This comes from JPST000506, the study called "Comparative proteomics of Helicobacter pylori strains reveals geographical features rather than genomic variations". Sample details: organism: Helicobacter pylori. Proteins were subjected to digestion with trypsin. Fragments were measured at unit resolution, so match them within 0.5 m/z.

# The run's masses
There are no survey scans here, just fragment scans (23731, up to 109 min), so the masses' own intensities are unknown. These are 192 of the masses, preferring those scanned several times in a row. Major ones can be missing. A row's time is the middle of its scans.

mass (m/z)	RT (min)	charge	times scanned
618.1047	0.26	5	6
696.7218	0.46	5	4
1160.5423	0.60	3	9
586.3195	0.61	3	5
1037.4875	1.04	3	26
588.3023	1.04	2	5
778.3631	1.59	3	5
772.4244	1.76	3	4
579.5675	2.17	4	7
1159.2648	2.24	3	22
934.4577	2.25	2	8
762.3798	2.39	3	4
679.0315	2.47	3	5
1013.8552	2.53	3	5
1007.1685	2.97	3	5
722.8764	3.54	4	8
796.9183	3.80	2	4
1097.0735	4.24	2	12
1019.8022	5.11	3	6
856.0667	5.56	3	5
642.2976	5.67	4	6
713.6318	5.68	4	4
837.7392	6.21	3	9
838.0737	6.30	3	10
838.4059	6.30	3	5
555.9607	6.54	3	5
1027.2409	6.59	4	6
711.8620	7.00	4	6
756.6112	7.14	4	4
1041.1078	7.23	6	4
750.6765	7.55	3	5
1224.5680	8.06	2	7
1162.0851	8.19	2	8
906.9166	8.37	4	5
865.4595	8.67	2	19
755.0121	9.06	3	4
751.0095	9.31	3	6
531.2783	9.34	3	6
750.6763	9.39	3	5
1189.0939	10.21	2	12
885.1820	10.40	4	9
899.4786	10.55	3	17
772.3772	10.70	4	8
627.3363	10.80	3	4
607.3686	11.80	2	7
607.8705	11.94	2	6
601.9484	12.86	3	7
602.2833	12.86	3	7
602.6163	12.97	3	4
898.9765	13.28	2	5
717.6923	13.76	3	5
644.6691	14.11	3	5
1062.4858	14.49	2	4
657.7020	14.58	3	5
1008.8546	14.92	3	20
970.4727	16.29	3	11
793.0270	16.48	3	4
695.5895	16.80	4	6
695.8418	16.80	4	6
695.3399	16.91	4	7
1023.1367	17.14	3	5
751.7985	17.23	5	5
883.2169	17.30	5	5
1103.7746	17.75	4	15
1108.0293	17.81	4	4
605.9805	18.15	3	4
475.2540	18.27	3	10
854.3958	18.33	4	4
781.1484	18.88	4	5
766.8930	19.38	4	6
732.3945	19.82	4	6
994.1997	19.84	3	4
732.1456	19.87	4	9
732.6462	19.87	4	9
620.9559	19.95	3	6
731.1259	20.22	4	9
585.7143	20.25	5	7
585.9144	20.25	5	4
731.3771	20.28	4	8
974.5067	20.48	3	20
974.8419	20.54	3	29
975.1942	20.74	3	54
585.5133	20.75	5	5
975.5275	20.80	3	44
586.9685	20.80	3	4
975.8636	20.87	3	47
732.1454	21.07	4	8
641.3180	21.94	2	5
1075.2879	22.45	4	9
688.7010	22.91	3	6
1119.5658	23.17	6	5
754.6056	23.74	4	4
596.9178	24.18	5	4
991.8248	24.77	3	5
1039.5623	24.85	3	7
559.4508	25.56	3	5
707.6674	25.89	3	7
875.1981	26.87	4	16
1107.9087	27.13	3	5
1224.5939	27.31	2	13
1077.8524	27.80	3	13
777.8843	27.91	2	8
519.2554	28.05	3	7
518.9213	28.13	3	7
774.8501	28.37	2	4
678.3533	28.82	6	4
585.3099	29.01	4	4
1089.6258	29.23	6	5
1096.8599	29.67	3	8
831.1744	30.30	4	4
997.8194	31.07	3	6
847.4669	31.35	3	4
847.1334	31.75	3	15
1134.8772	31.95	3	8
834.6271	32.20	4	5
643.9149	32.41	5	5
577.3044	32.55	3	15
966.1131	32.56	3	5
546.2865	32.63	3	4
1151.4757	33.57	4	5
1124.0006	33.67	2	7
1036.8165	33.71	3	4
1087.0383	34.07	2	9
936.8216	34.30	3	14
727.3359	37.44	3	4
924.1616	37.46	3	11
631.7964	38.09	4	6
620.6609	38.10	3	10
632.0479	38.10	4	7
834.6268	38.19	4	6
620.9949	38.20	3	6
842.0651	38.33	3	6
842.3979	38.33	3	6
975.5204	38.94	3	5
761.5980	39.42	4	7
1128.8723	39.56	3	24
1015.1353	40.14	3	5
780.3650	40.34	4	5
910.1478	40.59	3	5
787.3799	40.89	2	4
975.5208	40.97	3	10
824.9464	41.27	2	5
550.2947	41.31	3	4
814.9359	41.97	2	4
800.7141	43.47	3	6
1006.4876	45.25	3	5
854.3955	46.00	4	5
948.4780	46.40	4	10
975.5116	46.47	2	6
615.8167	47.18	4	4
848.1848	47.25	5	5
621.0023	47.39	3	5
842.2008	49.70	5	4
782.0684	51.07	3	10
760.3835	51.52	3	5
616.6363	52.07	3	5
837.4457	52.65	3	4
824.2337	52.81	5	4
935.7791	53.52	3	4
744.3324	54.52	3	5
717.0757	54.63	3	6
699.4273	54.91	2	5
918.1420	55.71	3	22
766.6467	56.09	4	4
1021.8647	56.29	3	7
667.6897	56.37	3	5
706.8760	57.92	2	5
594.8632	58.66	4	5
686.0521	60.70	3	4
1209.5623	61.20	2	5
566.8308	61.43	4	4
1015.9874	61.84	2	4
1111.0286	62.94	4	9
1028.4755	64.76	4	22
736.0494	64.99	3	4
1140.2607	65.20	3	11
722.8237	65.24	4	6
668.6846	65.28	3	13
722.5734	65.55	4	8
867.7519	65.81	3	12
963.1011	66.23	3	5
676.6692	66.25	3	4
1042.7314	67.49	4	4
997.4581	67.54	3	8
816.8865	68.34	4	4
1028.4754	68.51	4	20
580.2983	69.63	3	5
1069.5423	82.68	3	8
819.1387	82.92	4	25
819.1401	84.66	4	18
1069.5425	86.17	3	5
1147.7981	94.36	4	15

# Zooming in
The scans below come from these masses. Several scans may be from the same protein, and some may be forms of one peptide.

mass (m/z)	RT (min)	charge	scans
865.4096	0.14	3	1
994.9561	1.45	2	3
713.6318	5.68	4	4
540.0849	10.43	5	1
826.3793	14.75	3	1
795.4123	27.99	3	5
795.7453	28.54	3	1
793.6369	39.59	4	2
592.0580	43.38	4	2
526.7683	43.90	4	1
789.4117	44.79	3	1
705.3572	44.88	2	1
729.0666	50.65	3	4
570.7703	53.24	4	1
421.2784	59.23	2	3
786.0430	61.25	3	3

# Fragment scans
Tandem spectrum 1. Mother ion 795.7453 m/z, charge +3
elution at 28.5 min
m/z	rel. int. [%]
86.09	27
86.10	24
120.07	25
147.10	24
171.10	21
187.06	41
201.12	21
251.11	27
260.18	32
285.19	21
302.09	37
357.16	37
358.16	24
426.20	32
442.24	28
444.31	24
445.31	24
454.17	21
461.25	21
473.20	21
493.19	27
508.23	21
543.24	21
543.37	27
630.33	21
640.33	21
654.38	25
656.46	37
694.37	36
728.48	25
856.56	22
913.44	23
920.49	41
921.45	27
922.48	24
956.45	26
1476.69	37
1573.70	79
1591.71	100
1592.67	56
Matched peaks: y1 +K (147.10); y2 +I (260.18); y3 2+ +L (187.06); y4 +A (444.31); y5 +V (543.37); y6 +L (656.46); y9 +TQA (956.45); b2 +GL (171.10); b4 +GE (357.16); b9 (913.44); y4-H2O (426.20); a5 (442.24); immonium L/I (86.09)
Suggested sequence: GLGEISVEQVDADDTQALVALIK picked at isotope +1 - strong, 85%

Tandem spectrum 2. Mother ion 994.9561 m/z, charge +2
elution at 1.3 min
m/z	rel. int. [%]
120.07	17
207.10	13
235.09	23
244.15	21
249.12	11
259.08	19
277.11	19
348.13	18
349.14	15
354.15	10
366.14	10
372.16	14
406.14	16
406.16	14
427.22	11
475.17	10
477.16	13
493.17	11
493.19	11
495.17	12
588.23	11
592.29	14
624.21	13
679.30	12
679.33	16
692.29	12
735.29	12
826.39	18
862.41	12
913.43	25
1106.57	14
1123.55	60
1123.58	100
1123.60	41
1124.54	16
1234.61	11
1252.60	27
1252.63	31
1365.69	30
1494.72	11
Matched peaks: y2 +PK (244.15); y5 +FNS (592.29); y6 +S (679.33); y7 +F (826.39); y8 +S (913.43); y10 +PL (1123.58); y11 +E (1252.63); y12 +L (1365.69); y13 +E (1494.72); b3 +MSF (366.14); b4 +E (495.17); b5 +E (624.21); y4-H2O (427.22); y10-NH3 (1106.57); y11-H2O (1234.61); b3-H2O (348.13); b4-H2O (477.16); immonium F (120.07)
Suggested sequence: MSFEELEPLSFSFNSPK - very strong, 99%

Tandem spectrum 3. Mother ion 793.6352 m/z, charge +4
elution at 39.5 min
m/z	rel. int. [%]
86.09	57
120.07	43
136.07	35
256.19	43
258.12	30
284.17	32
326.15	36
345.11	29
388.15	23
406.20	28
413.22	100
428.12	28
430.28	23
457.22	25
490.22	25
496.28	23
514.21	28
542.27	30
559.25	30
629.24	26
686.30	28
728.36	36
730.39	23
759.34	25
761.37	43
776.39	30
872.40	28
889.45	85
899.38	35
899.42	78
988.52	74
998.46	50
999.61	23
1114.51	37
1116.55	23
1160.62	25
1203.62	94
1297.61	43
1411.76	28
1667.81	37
Matched peaks: y4 (430.28); y5 +E (559.25); y7 2+ +DT (388.15); y8 +N (889.45); y9 +V (988.52); y10 +Q (1116.55); y11 +S (1203.62); b2 +[Carbamidomethyl]-LL (284.17); b3 +E (413.22); b4 +E (542.27); b8 (899.42); b9 +V (998.46); b12 +DAL (1297.61); b15 +IEQ (1667.81); b14-H2O 2+ (761.37); a2 (256.19); a4 (514.21); y8-NH3 or y16-H2O 2+ (872.40); immonium L/I (86.09); b9 isotope (999.61)
Suggested sequence: [Carbamidomethyl]-LLEEQGGDVDALIEQMGLSQVNDTEAIVK - moderate, 70%

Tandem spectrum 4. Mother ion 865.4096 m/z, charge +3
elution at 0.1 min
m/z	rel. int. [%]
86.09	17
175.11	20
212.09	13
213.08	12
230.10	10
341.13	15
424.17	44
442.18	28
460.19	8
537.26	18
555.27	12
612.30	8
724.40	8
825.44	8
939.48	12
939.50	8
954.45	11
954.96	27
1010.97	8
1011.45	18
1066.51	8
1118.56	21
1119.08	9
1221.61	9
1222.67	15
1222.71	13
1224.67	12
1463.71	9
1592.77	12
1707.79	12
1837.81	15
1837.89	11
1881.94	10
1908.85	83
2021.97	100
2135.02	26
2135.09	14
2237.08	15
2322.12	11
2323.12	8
Matched peaks: y1 +R (175.11); y8 (1066.51); y9 +R (1222.67); y9 2+ (612.30); y14 (1837.81); y15 +A (1908.85); y15 2+ (954.96); y16 +I (2021.97); y16 2+ (1011.45); y17 +L (2135.02); y18 2+ +T (1118.56); b4 (460.19); b3-H2O (341.13); b4-H2O (442.18); b5-H2O (555.27); immonium L/I (86.09)
Suggested sequence: ETQTLIAEDELERFN[Deamidated]QSLWDR - weak, 50% or ETQTLIAEDELERFNQ[Deamidated]SLWDR - very weak, 25% or ETQTLIAEDELERFNQSLWDR picked at isotope +1 - very weak, 5%

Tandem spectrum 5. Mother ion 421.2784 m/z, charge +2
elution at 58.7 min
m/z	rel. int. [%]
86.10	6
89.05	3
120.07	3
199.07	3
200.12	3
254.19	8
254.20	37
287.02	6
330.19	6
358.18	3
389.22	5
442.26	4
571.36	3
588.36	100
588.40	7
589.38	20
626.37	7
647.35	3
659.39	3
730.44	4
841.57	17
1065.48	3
Matched peaks: y5 (588.36); b2 +RP (254.20); y5-NH3 (571.36); immonium L/I (86.10)
Suggested sequence: RPISKLK - weak, 60%

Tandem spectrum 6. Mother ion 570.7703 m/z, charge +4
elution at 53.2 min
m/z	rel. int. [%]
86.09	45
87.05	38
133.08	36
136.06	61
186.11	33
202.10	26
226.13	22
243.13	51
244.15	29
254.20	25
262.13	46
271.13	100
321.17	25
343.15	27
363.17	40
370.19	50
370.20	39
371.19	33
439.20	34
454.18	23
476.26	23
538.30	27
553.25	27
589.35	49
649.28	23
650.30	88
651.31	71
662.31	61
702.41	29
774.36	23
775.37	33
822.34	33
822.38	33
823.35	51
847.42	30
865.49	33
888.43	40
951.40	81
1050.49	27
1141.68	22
Matched peaks: y3 +YEK (439.20); y4 +N (553.25); y5 +P (650.30); y7 +GD (822.34); y8 +E (951.40); y8 2+ (476.26); y9 +V (1050.49); b2 +[Carbamidomethyl]-NV (271.13); b3 +V (370.19); b5 +YE (662.31); b6 +I (775.37); a2 (243.13); immonium L/I (86.09); immonium Y (136.06)
Suggested sequence: [Carbamidomethyl]-NVVYEIENVLVEGDPNYEK - moderate, 70%

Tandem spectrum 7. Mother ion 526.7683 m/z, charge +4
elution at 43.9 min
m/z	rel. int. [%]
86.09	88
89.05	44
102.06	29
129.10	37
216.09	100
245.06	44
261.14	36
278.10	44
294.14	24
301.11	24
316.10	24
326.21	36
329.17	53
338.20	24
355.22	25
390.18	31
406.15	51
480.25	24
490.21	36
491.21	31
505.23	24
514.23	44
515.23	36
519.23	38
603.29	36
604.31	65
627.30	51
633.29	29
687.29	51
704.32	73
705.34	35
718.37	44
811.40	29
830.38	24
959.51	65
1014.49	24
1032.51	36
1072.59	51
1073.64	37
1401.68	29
Matched peaks: y2 +NK (261.14); y3 +E (390.18); y5 +TL (604.31); y6 +N (718.37); y8 +LQ (959.51); y8 2+ (480.25); y9 +L (1072.59); b2 +YN (278.10); b3 +Q (406.15); b4 +I (519.23); b5 +N (633.29); b6 +A (704.32); b9 +ISQ (1032.51); y1-H2O (129.10); b6-NH3 (687.29); b9-H2O (1014.49); immonium L/I (86.09); b6 isotope (705.34); y9 isotope (1073.64)
Suggested sequence: YNQINAISQLLQNTLENK - very strong, 99%

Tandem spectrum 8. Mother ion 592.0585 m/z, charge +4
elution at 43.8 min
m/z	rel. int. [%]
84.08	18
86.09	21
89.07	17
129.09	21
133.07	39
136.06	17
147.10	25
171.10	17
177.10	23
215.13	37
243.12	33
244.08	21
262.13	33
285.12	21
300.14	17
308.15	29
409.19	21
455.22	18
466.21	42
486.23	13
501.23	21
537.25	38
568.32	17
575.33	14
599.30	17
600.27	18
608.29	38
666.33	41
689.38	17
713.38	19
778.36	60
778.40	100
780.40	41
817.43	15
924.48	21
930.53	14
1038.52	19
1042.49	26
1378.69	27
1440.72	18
Matched peaks: y1 +K (147.10); y2 +D (262.13); y3 +F (409.19); y4 +G (466.21); y5 +A (537.25); y6 +A (608.29); y8 +GL (778.40); y12 2+ (600.27); b2 +LE (243.12); b4 +NE (486.23); b5 +I (599.30); b5 2+ (300.14); b12 2+ (689.38); y1-H2O (129.09); a2 (215.13); immonium L/I (86.09)
Suggested sequence: LENEILGLHFPNPLGLAAGFDK - very strong, 99%

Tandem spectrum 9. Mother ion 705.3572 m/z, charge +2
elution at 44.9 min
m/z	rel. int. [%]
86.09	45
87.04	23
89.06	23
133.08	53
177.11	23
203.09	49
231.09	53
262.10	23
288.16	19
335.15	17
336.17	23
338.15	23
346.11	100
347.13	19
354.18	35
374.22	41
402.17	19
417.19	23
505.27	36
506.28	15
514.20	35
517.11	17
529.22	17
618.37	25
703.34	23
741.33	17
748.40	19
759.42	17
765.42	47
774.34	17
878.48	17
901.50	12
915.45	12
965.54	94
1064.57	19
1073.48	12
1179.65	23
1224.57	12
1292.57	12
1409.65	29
Matched peaks: y3 +NLK (374.22); y4 +M (505.27); y5 +I (618.37); y6 +F (765.42); y7 +L (878.48); y8 +S (965.54); y9 +V (1064.57); y10 +D (1179.65); b2 +TE (231.09); b3 +D (346.11); y6-NH3 (748.40); b5-H2O (514.20); b7-H2O (774.34); a2 (203.09); a4 (417.19); immonium L/I (86.09); y4 isotope (506.28)
Suggested sequence: TEDVSLFIMNLK - very strong, 99%

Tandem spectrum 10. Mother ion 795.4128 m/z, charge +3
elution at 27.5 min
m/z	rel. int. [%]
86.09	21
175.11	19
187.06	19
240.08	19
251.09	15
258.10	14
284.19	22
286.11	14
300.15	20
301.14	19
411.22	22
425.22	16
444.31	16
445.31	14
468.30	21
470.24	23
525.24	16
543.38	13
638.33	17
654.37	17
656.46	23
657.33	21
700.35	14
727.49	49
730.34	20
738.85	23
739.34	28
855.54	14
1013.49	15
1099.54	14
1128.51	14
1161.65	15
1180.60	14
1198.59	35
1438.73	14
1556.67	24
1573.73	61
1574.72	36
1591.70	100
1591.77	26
Matched peaks: y3 2+ +LIK (187.06); y4 +A (444.31); y5 +V (543.38); y6 +L (656.46); y7 +A (727.49); y8 +Q (855.54); b5 (470.24); b12 (1198.59); b7-H2O (638.33); b12-H2O (1180.60); immonium L/I (86.09)
Suggested sequence: GLGEISVEQVDADDTQALVALIK - strong, 90%

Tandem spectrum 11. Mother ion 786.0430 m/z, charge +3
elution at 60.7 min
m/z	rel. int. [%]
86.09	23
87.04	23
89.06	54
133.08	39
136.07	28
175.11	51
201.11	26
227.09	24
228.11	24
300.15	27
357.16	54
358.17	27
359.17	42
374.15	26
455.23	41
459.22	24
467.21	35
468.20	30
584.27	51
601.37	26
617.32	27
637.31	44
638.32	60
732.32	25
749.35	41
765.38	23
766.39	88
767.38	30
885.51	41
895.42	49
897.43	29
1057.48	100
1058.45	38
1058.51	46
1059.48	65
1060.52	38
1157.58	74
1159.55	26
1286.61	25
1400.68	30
Matched peaks: y1 +R (175.11); y3 +YE (467.21); y5 +GL (637.31); y6 +Q[Deamidated] (766.39); y7 +E (895.42); y9 +VY (1157.58); y10 +E (1286.61); y11 +N (1400.68); b4 (357.16); b6 +IF (617.32); immonium L/I (86.09); immonium Y (136.07); y6 isotope (767.38)
Suggested sequence: GLADIFPEINEVYEQ[Deamidated]GLYER - strong, 85%

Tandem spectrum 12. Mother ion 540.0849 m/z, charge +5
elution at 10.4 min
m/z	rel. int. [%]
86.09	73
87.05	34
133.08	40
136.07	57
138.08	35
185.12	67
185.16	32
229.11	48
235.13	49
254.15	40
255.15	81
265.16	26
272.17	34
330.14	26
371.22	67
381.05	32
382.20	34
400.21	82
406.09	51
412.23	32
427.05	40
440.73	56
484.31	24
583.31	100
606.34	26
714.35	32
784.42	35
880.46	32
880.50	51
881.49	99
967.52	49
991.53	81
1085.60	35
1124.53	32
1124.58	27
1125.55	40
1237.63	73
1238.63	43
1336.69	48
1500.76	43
Matched peaks: y5 (583.31); y8 +PSI (880.50); y8 2+ (440.73); y10 +DE (1124.53); y11 +L (1237.63); y12 +V (1336.69); b2 +IA (185.12); b3 +S (272.17); b4 +Q (400.21); b8 (714.35); b3-H2O (254.15); b4-H2O (382.20); b11-H2O (967.52); b11-H2O 2+ (484.31); immonium L/I (86.09); immonium Y (136.07); y11 isotope (1238.63)
Suggested sequence: IASQIGSGLTGVLYVLDEPSIGLHEK - strong, 90%

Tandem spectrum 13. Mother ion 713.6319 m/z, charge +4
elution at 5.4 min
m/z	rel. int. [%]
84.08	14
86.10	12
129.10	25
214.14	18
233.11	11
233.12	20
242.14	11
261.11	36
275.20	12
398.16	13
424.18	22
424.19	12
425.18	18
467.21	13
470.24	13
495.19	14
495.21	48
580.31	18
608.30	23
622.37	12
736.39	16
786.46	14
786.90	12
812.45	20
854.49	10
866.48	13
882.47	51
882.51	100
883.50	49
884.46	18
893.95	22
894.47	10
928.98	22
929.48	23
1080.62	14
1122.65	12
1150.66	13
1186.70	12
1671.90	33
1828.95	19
Matched peaks: y7 (894.47); b2 +QL (242.14); b4 +LD (470.24); b13 2+ (786.46); y9-NH3 (1150.66); a2 (214.14); immonium L/I (86.10)
Suggested sequence: QLLDLDIKKYDLILC[Carbamidomethyl]LQEPDIHR - very weak, 20% or IGVVIVVLMC[Carbamidomethyl]FLAC[Carbamidomethyl]SQERFIQLQK - very weak, 10%
More than one peptide fits the precursor and some of the fragments.

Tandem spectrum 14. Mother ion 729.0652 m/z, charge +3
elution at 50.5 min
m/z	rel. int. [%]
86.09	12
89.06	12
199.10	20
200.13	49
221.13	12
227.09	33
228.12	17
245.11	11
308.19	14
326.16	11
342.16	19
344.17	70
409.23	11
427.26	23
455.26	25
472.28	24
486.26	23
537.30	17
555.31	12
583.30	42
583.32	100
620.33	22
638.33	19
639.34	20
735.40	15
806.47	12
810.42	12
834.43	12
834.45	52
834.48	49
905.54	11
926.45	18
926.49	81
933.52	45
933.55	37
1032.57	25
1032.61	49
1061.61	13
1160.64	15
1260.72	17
Matched peaks: nothing assigned
Suggested sequence: unassigned

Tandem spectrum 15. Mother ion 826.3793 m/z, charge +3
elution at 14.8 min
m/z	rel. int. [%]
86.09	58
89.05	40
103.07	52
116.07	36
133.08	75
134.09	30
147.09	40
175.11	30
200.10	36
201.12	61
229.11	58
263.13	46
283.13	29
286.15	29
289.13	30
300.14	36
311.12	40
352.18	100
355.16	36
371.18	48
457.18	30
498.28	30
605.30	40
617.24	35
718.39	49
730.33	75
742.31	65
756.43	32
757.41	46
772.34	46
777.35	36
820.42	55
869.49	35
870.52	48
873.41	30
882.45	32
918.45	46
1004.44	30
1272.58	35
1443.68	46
Matched peaks: nothing assigned
Suggested sequence: no confident match

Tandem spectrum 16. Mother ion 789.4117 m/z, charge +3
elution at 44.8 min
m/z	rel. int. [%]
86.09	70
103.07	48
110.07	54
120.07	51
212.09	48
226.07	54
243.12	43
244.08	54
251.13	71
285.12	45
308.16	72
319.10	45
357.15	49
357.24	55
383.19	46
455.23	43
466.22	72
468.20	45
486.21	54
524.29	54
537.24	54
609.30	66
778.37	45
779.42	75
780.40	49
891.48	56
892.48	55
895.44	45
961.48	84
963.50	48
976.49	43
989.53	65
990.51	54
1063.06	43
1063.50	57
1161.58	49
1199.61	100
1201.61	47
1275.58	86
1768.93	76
Matched peaks: y4 (466.22); y5 +A (537.24); y8 +GLA (778.37); y9 +L (891.48); y12 +PNP (1199.61); b2 +LE (243.12); b3 +N (357.24); b4 +E (486.21); b4-H2O (468.20); immonium L/I (86.09); immonium H (110.07); immonium F (120.07)
Suggested sequence: LENEILGLHFPNPLGLAAGFDK picked at isotope +1 - strong, 85%

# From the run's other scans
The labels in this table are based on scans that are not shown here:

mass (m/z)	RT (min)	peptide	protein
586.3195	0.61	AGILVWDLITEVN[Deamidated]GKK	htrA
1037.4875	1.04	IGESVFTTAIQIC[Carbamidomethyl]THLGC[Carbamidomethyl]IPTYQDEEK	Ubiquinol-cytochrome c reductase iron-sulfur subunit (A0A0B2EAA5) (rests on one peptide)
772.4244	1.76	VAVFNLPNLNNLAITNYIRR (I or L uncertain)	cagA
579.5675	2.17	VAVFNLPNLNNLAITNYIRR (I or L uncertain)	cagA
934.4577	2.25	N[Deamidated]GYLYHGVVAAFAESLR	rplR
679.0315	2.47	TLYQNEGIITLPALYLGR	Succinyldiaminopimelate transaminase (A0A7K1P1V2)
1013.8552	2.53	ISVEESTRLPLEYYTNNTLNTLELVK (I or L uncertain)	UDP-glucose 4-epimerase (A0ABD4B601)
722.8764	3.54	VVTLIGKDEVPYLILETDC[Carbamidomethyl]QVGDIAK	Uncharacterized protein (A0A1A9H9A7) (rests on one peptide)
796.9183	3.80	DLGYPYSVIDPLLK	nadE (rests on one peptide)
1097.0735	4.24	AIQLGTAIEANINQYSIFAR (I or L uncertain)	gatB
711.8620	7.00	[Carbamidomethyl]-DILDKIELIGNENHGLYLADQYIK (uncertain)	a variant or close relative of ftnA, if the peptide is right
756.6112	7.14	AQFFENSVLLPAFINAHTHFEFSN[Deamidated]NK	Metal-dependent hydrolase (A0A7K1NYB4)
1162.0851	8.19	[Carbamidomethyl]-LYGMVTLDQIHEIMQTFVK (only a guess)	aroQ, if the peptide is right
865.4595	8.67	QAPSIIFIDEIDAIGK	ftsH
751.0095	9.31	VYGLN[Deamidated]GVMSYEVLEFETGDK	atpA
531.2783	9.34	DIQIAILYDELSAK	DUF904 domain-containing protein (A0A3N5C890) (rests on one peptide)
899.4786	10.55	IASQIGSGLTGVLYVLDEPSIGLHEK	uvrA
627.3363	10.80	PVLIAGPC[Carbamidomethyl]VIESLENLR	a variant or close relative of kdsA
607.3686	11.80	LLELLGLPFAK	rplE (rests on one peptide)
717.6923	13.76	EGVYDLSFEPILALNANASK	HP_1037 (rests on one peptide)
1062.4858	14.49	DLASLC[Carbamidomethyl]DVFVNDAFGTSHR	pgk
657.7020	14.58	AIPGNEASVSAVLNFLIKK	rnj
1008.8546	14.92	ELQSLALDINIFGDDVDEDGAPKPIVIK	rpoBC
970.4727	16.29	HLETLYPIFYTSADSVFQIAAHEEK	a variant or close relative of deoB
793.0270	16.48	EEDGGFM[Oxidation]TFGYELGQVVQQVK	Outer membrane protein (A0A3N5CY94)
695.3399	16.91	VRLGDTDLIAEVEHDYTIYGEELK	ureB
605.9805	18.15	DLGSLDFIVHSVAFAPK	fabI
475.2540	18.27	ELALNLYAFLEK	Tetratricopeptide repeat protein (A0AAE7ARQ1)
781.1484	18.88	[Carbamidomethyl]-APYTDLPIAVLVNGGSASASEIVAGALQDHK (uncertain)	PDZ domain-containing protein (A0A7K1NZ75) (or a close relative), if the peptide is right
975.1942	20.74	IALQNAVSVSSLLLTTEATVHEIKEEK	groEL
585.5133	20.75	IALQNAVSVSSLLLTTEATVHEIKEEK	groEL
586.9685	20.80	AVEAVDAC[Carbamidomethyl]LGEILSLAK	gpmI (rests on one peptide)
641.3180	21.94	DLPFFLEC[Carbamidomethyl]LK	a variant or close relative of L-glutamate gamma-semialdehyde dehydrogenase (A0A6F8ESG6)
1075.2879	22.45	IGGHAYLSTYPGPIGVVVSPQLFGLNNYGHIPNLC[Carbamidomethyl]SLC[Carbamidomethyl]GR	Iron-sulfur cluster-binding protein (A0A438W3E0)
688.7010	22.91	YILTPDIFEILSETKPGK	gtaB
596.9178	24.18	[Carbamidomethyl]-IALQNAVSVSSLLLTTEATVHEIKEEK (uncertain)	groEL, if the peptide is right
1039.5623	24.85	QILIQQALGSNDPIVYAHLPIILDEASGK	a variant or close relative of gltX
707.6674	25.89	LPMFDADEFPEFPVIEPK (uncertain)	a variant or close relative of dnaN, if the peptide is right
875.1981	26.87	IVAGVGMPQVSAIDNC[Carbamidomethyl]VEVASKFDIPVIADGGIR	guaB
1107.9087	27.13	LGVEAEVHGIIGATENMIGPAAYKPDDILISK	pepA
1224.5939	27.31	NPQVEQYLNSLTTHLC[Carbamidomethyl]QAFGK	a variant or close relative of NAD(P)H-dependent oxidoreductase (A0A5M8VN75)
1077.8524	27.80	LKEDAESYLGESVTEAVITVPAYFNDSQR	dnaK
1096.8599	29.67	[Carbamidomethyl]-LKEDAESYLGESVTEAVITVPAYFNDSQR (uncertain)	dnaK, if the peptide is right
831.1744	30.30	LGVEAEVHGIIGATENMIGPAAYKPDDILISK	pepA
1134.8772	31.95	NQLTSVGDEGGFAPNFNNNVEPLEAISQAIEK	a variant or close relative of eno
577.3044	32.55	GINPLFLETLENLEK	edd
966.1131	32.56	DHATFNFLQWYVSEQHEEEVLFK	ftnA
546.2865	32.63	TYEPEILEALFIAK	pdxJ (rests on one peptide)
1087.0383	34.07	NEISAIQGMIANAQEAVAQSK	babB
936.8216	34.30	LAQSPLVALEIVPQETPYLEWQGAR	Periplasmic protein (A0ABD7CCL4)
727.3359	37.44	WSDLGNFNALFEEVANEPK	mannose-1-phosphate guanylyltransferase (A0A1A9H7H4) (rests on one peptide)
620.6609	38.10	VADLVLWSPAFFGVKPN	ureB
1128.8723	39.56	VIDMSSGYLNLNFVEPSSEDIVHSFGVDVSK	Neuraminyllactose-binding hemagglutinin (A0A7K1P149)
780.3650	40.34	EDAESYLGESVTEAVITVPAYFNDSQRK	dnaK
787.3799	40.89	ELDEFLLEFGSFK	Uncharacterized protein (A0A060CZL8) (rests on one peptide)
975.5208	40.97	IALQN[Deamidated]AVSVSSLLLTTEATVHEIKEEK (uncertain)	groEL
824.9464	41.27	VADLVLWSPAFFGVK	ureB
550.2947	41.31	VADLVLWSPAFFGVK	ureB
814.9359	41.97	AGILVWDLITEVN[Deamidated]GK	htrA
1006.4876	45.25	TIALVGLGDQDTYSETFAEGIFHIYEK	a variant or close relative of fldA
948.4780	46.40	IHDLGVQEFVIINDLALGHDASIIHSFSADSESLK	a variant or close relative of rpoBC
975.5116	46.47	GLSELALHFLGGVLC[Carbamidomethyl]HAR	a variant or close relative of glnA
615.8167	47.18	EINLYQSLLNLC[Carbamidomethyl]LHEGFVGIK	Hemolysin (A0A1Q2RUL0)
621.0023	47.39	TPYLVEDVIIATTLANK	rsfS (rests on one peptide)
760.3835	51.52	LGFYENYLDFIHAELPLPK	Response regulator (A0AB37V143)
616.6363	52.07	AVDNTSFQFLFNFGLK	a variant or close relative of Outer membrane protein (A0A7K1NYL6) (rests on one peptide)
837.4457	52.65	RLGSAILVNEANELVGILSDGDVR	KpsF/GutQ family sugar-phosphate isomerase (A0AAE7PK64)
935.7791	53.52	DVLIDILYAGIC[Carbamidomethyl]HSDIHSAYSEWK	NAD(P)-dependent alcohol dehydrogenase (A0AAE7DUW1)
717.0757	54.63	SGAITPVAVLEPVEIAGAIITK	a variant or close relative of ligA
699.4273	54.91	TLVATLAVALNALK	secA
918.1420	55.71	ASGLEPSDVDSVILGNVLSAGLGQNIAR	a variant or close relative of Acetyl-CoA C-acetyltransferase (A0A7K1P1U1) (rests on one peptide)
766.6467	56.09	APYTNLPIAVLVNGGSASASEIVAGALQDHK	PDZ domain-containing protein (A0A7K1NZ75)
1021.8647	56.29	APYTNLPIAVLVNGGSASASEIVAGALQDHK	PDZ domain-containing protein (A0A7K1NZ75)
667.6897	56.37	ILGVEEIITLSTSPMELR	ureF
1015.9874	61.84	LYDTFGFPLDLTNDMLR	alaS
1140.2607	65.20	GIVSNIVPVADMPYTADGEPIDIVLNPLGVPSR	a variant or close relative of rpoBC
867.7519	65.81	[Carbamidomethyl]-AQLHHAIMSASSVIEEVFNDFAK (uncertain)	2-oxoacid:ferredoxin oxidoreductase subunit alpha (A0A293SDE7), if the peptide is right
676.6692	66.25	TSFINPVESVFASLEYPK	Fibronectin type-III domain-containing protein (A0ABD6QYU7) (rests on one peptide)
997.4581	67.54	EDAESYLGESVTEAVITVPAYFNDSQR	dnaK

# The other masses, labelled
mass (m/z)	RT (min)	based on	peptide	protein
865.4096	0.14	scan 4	ETQTLIAEDELERFN[Deamidated]QSLWDR (modification uncertain)	ParB/RepB/Spo0J family partition protein (A0A438ZE14)
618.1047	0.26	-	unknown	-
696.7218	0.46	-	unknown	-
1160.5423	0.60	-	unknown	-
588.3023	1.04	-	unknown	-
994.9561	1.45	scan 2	MSFEELEPLSFSFNSPK	uvrA
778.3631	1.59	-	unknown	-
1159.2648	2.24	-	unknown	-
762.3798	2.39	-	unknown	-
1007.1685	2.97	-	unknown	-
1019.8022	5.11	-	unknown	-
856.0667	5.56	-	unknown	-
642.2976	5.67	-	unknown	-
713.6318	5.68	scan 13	QLLDLDIKKYDLILC[Carbamidomethyl]LQEPDIHR (only a guess)	-
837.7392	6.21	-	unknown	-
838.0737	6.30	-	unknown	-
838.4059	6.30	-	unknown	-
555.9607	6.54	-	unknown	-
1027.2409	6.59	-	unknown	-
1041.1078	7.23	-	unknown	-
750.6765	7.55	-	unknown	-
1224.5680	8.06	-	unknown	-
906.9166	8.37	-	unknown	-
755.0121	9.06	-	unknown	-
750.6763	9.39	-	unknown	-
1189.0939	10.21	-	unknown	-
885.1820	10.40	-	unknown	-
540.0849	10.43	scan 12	IASQIGSGLTGVLYVLDEPSIGLHEK	uvrA
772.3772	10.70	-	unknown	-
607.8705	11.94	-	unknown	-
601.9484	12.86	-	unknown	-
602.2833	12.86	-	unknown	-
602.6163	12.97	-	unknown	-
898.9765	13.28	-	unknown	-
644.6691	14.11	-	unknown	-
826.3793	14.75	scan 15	unknown	-
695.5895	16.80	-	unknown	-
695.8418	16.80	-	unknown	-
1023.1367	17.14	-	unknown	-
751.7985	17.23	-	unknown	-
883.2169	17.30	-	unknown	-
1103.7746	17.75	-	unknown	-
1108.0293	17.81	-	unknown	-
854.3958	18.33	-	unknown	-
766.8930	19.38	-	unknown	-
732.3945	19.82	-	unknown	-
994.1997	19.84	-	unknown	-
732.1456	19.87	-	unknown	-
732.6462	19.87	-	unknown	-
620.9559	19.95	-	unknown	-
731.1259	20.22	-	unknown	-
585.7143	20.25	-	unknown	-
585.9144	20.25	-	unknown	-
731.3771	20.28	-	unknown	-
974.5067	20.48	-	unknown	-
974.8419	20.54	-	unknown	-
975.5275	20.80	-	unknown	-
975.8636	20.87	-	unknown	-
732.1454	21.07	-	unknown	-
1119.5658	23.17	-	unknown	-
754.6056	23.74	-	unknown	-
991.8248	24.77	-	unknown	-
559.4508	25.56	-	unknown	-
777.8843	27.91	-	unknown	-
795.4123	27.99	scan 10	GLGEISVEQVDADDTQALVALIK	Saccharopine dehydrogenase family protein (A0AAE7PD45)
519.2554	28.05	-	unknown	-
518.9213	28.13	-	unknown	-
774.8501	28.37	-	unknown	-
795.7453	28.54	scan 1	GLGEISVEQVDADDTQALVALIK picked at isotope +1	Saccharopine dehydrogenase family protein (A0AAE7PD45)
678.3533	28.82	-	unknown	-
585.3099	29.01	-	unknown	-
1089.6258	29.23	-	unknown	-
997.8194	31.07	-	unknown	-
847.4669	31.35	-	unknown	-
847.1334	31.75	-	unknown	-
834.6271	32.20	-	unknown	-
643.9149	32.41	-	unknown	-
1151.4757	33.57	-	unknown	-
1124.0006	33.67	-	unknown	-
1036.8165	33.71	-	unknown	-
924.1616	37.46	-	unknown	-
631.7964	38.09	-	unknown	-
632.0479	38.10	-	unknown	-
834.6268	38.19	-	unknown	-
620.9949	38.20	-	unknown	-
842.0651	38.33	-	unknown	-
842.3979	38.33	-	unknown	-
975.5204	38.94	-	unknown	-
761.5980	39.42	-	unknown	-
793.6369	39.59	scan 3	[Carbamidomethyl]-LLEEQGGDVDALIEQMGLSQVNDTEAIVK (uncertain)	gatB, if the peptide is right
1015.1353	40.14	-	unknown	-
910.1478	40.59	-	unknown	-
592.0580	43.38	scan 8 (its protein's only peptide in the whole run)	LENEILGLHFPNPLGLAAGFDK	Dihydroorotate dehydrogenase (quinone) (A0AAD1DCC8) (rests on one peptide)
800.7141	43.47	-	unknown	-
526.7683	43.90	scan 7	YNQINAISQLLQNTLENK	SabA N-terminal extracellular adhesion domain-containing protein (A0AB36KD07)
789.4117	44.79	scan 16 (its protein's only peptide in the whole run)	LENEILGLHFPNPLGLAAGFDK picked at isotope +1	Dihydroorotate dehydrogenase (quinone) (A0AAD1DCC8) (rests on one peptide)
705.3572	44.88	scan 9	TEDVSLFIMNLK	rpoA
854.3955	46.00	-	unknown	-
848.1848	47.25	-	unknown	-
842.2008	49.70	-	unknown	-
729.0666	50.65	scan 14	unknown	-
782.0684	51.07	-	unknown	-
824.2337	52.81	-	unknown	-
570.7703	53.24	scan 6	[Carbamidomethyl]-NVVYEIENVLVEGDPNYEK (uncertain)	a variant or close relative of rpoA, if the peptide is right
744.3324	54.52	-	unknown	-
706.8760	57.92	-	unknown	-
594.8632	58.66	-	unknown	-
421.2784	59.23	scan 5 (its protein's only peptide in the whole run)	RPISKLK (uncertain)	Cag pathogenicity island protein (A0AAC8MZZ8), if the peptide is right (rests on one peptide)
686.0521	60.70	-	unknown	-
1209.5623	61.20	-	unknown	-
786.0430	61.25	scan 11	GLADIFPEINEVYEQ[Deamidated]GLYER	ParB/RepB/Spo0J family partition protein (A0A438ZE14)
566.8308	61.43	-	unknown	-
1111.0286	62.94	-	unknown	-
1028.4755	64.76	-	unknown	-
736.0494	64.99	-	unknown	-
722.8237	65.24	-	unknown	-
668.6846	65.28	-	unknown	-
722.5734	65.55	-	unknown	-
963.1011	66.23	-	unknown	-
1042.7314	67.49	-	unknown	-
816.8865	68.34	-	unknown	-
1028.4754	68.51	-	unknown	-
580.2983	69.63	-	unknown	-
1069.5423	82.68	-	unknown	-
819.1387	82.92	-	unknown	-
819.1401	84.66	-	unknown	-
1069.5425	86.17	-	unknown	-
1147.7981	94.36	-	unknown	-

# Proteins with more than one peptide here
- Scans 2 and 12: 2 peptides of UvrABC system protein A (uvrA, Q9ZLD6). These scans cover residues 265-281 and 496-521 of its 941 residues.
- Scans 4 and 11: 2 peptides of ParB/RepB/Spo0J family partition protein (EC574_07575, A0A438ZE14). These scans cover residues 10-29 and 239-259 of its 290 residues.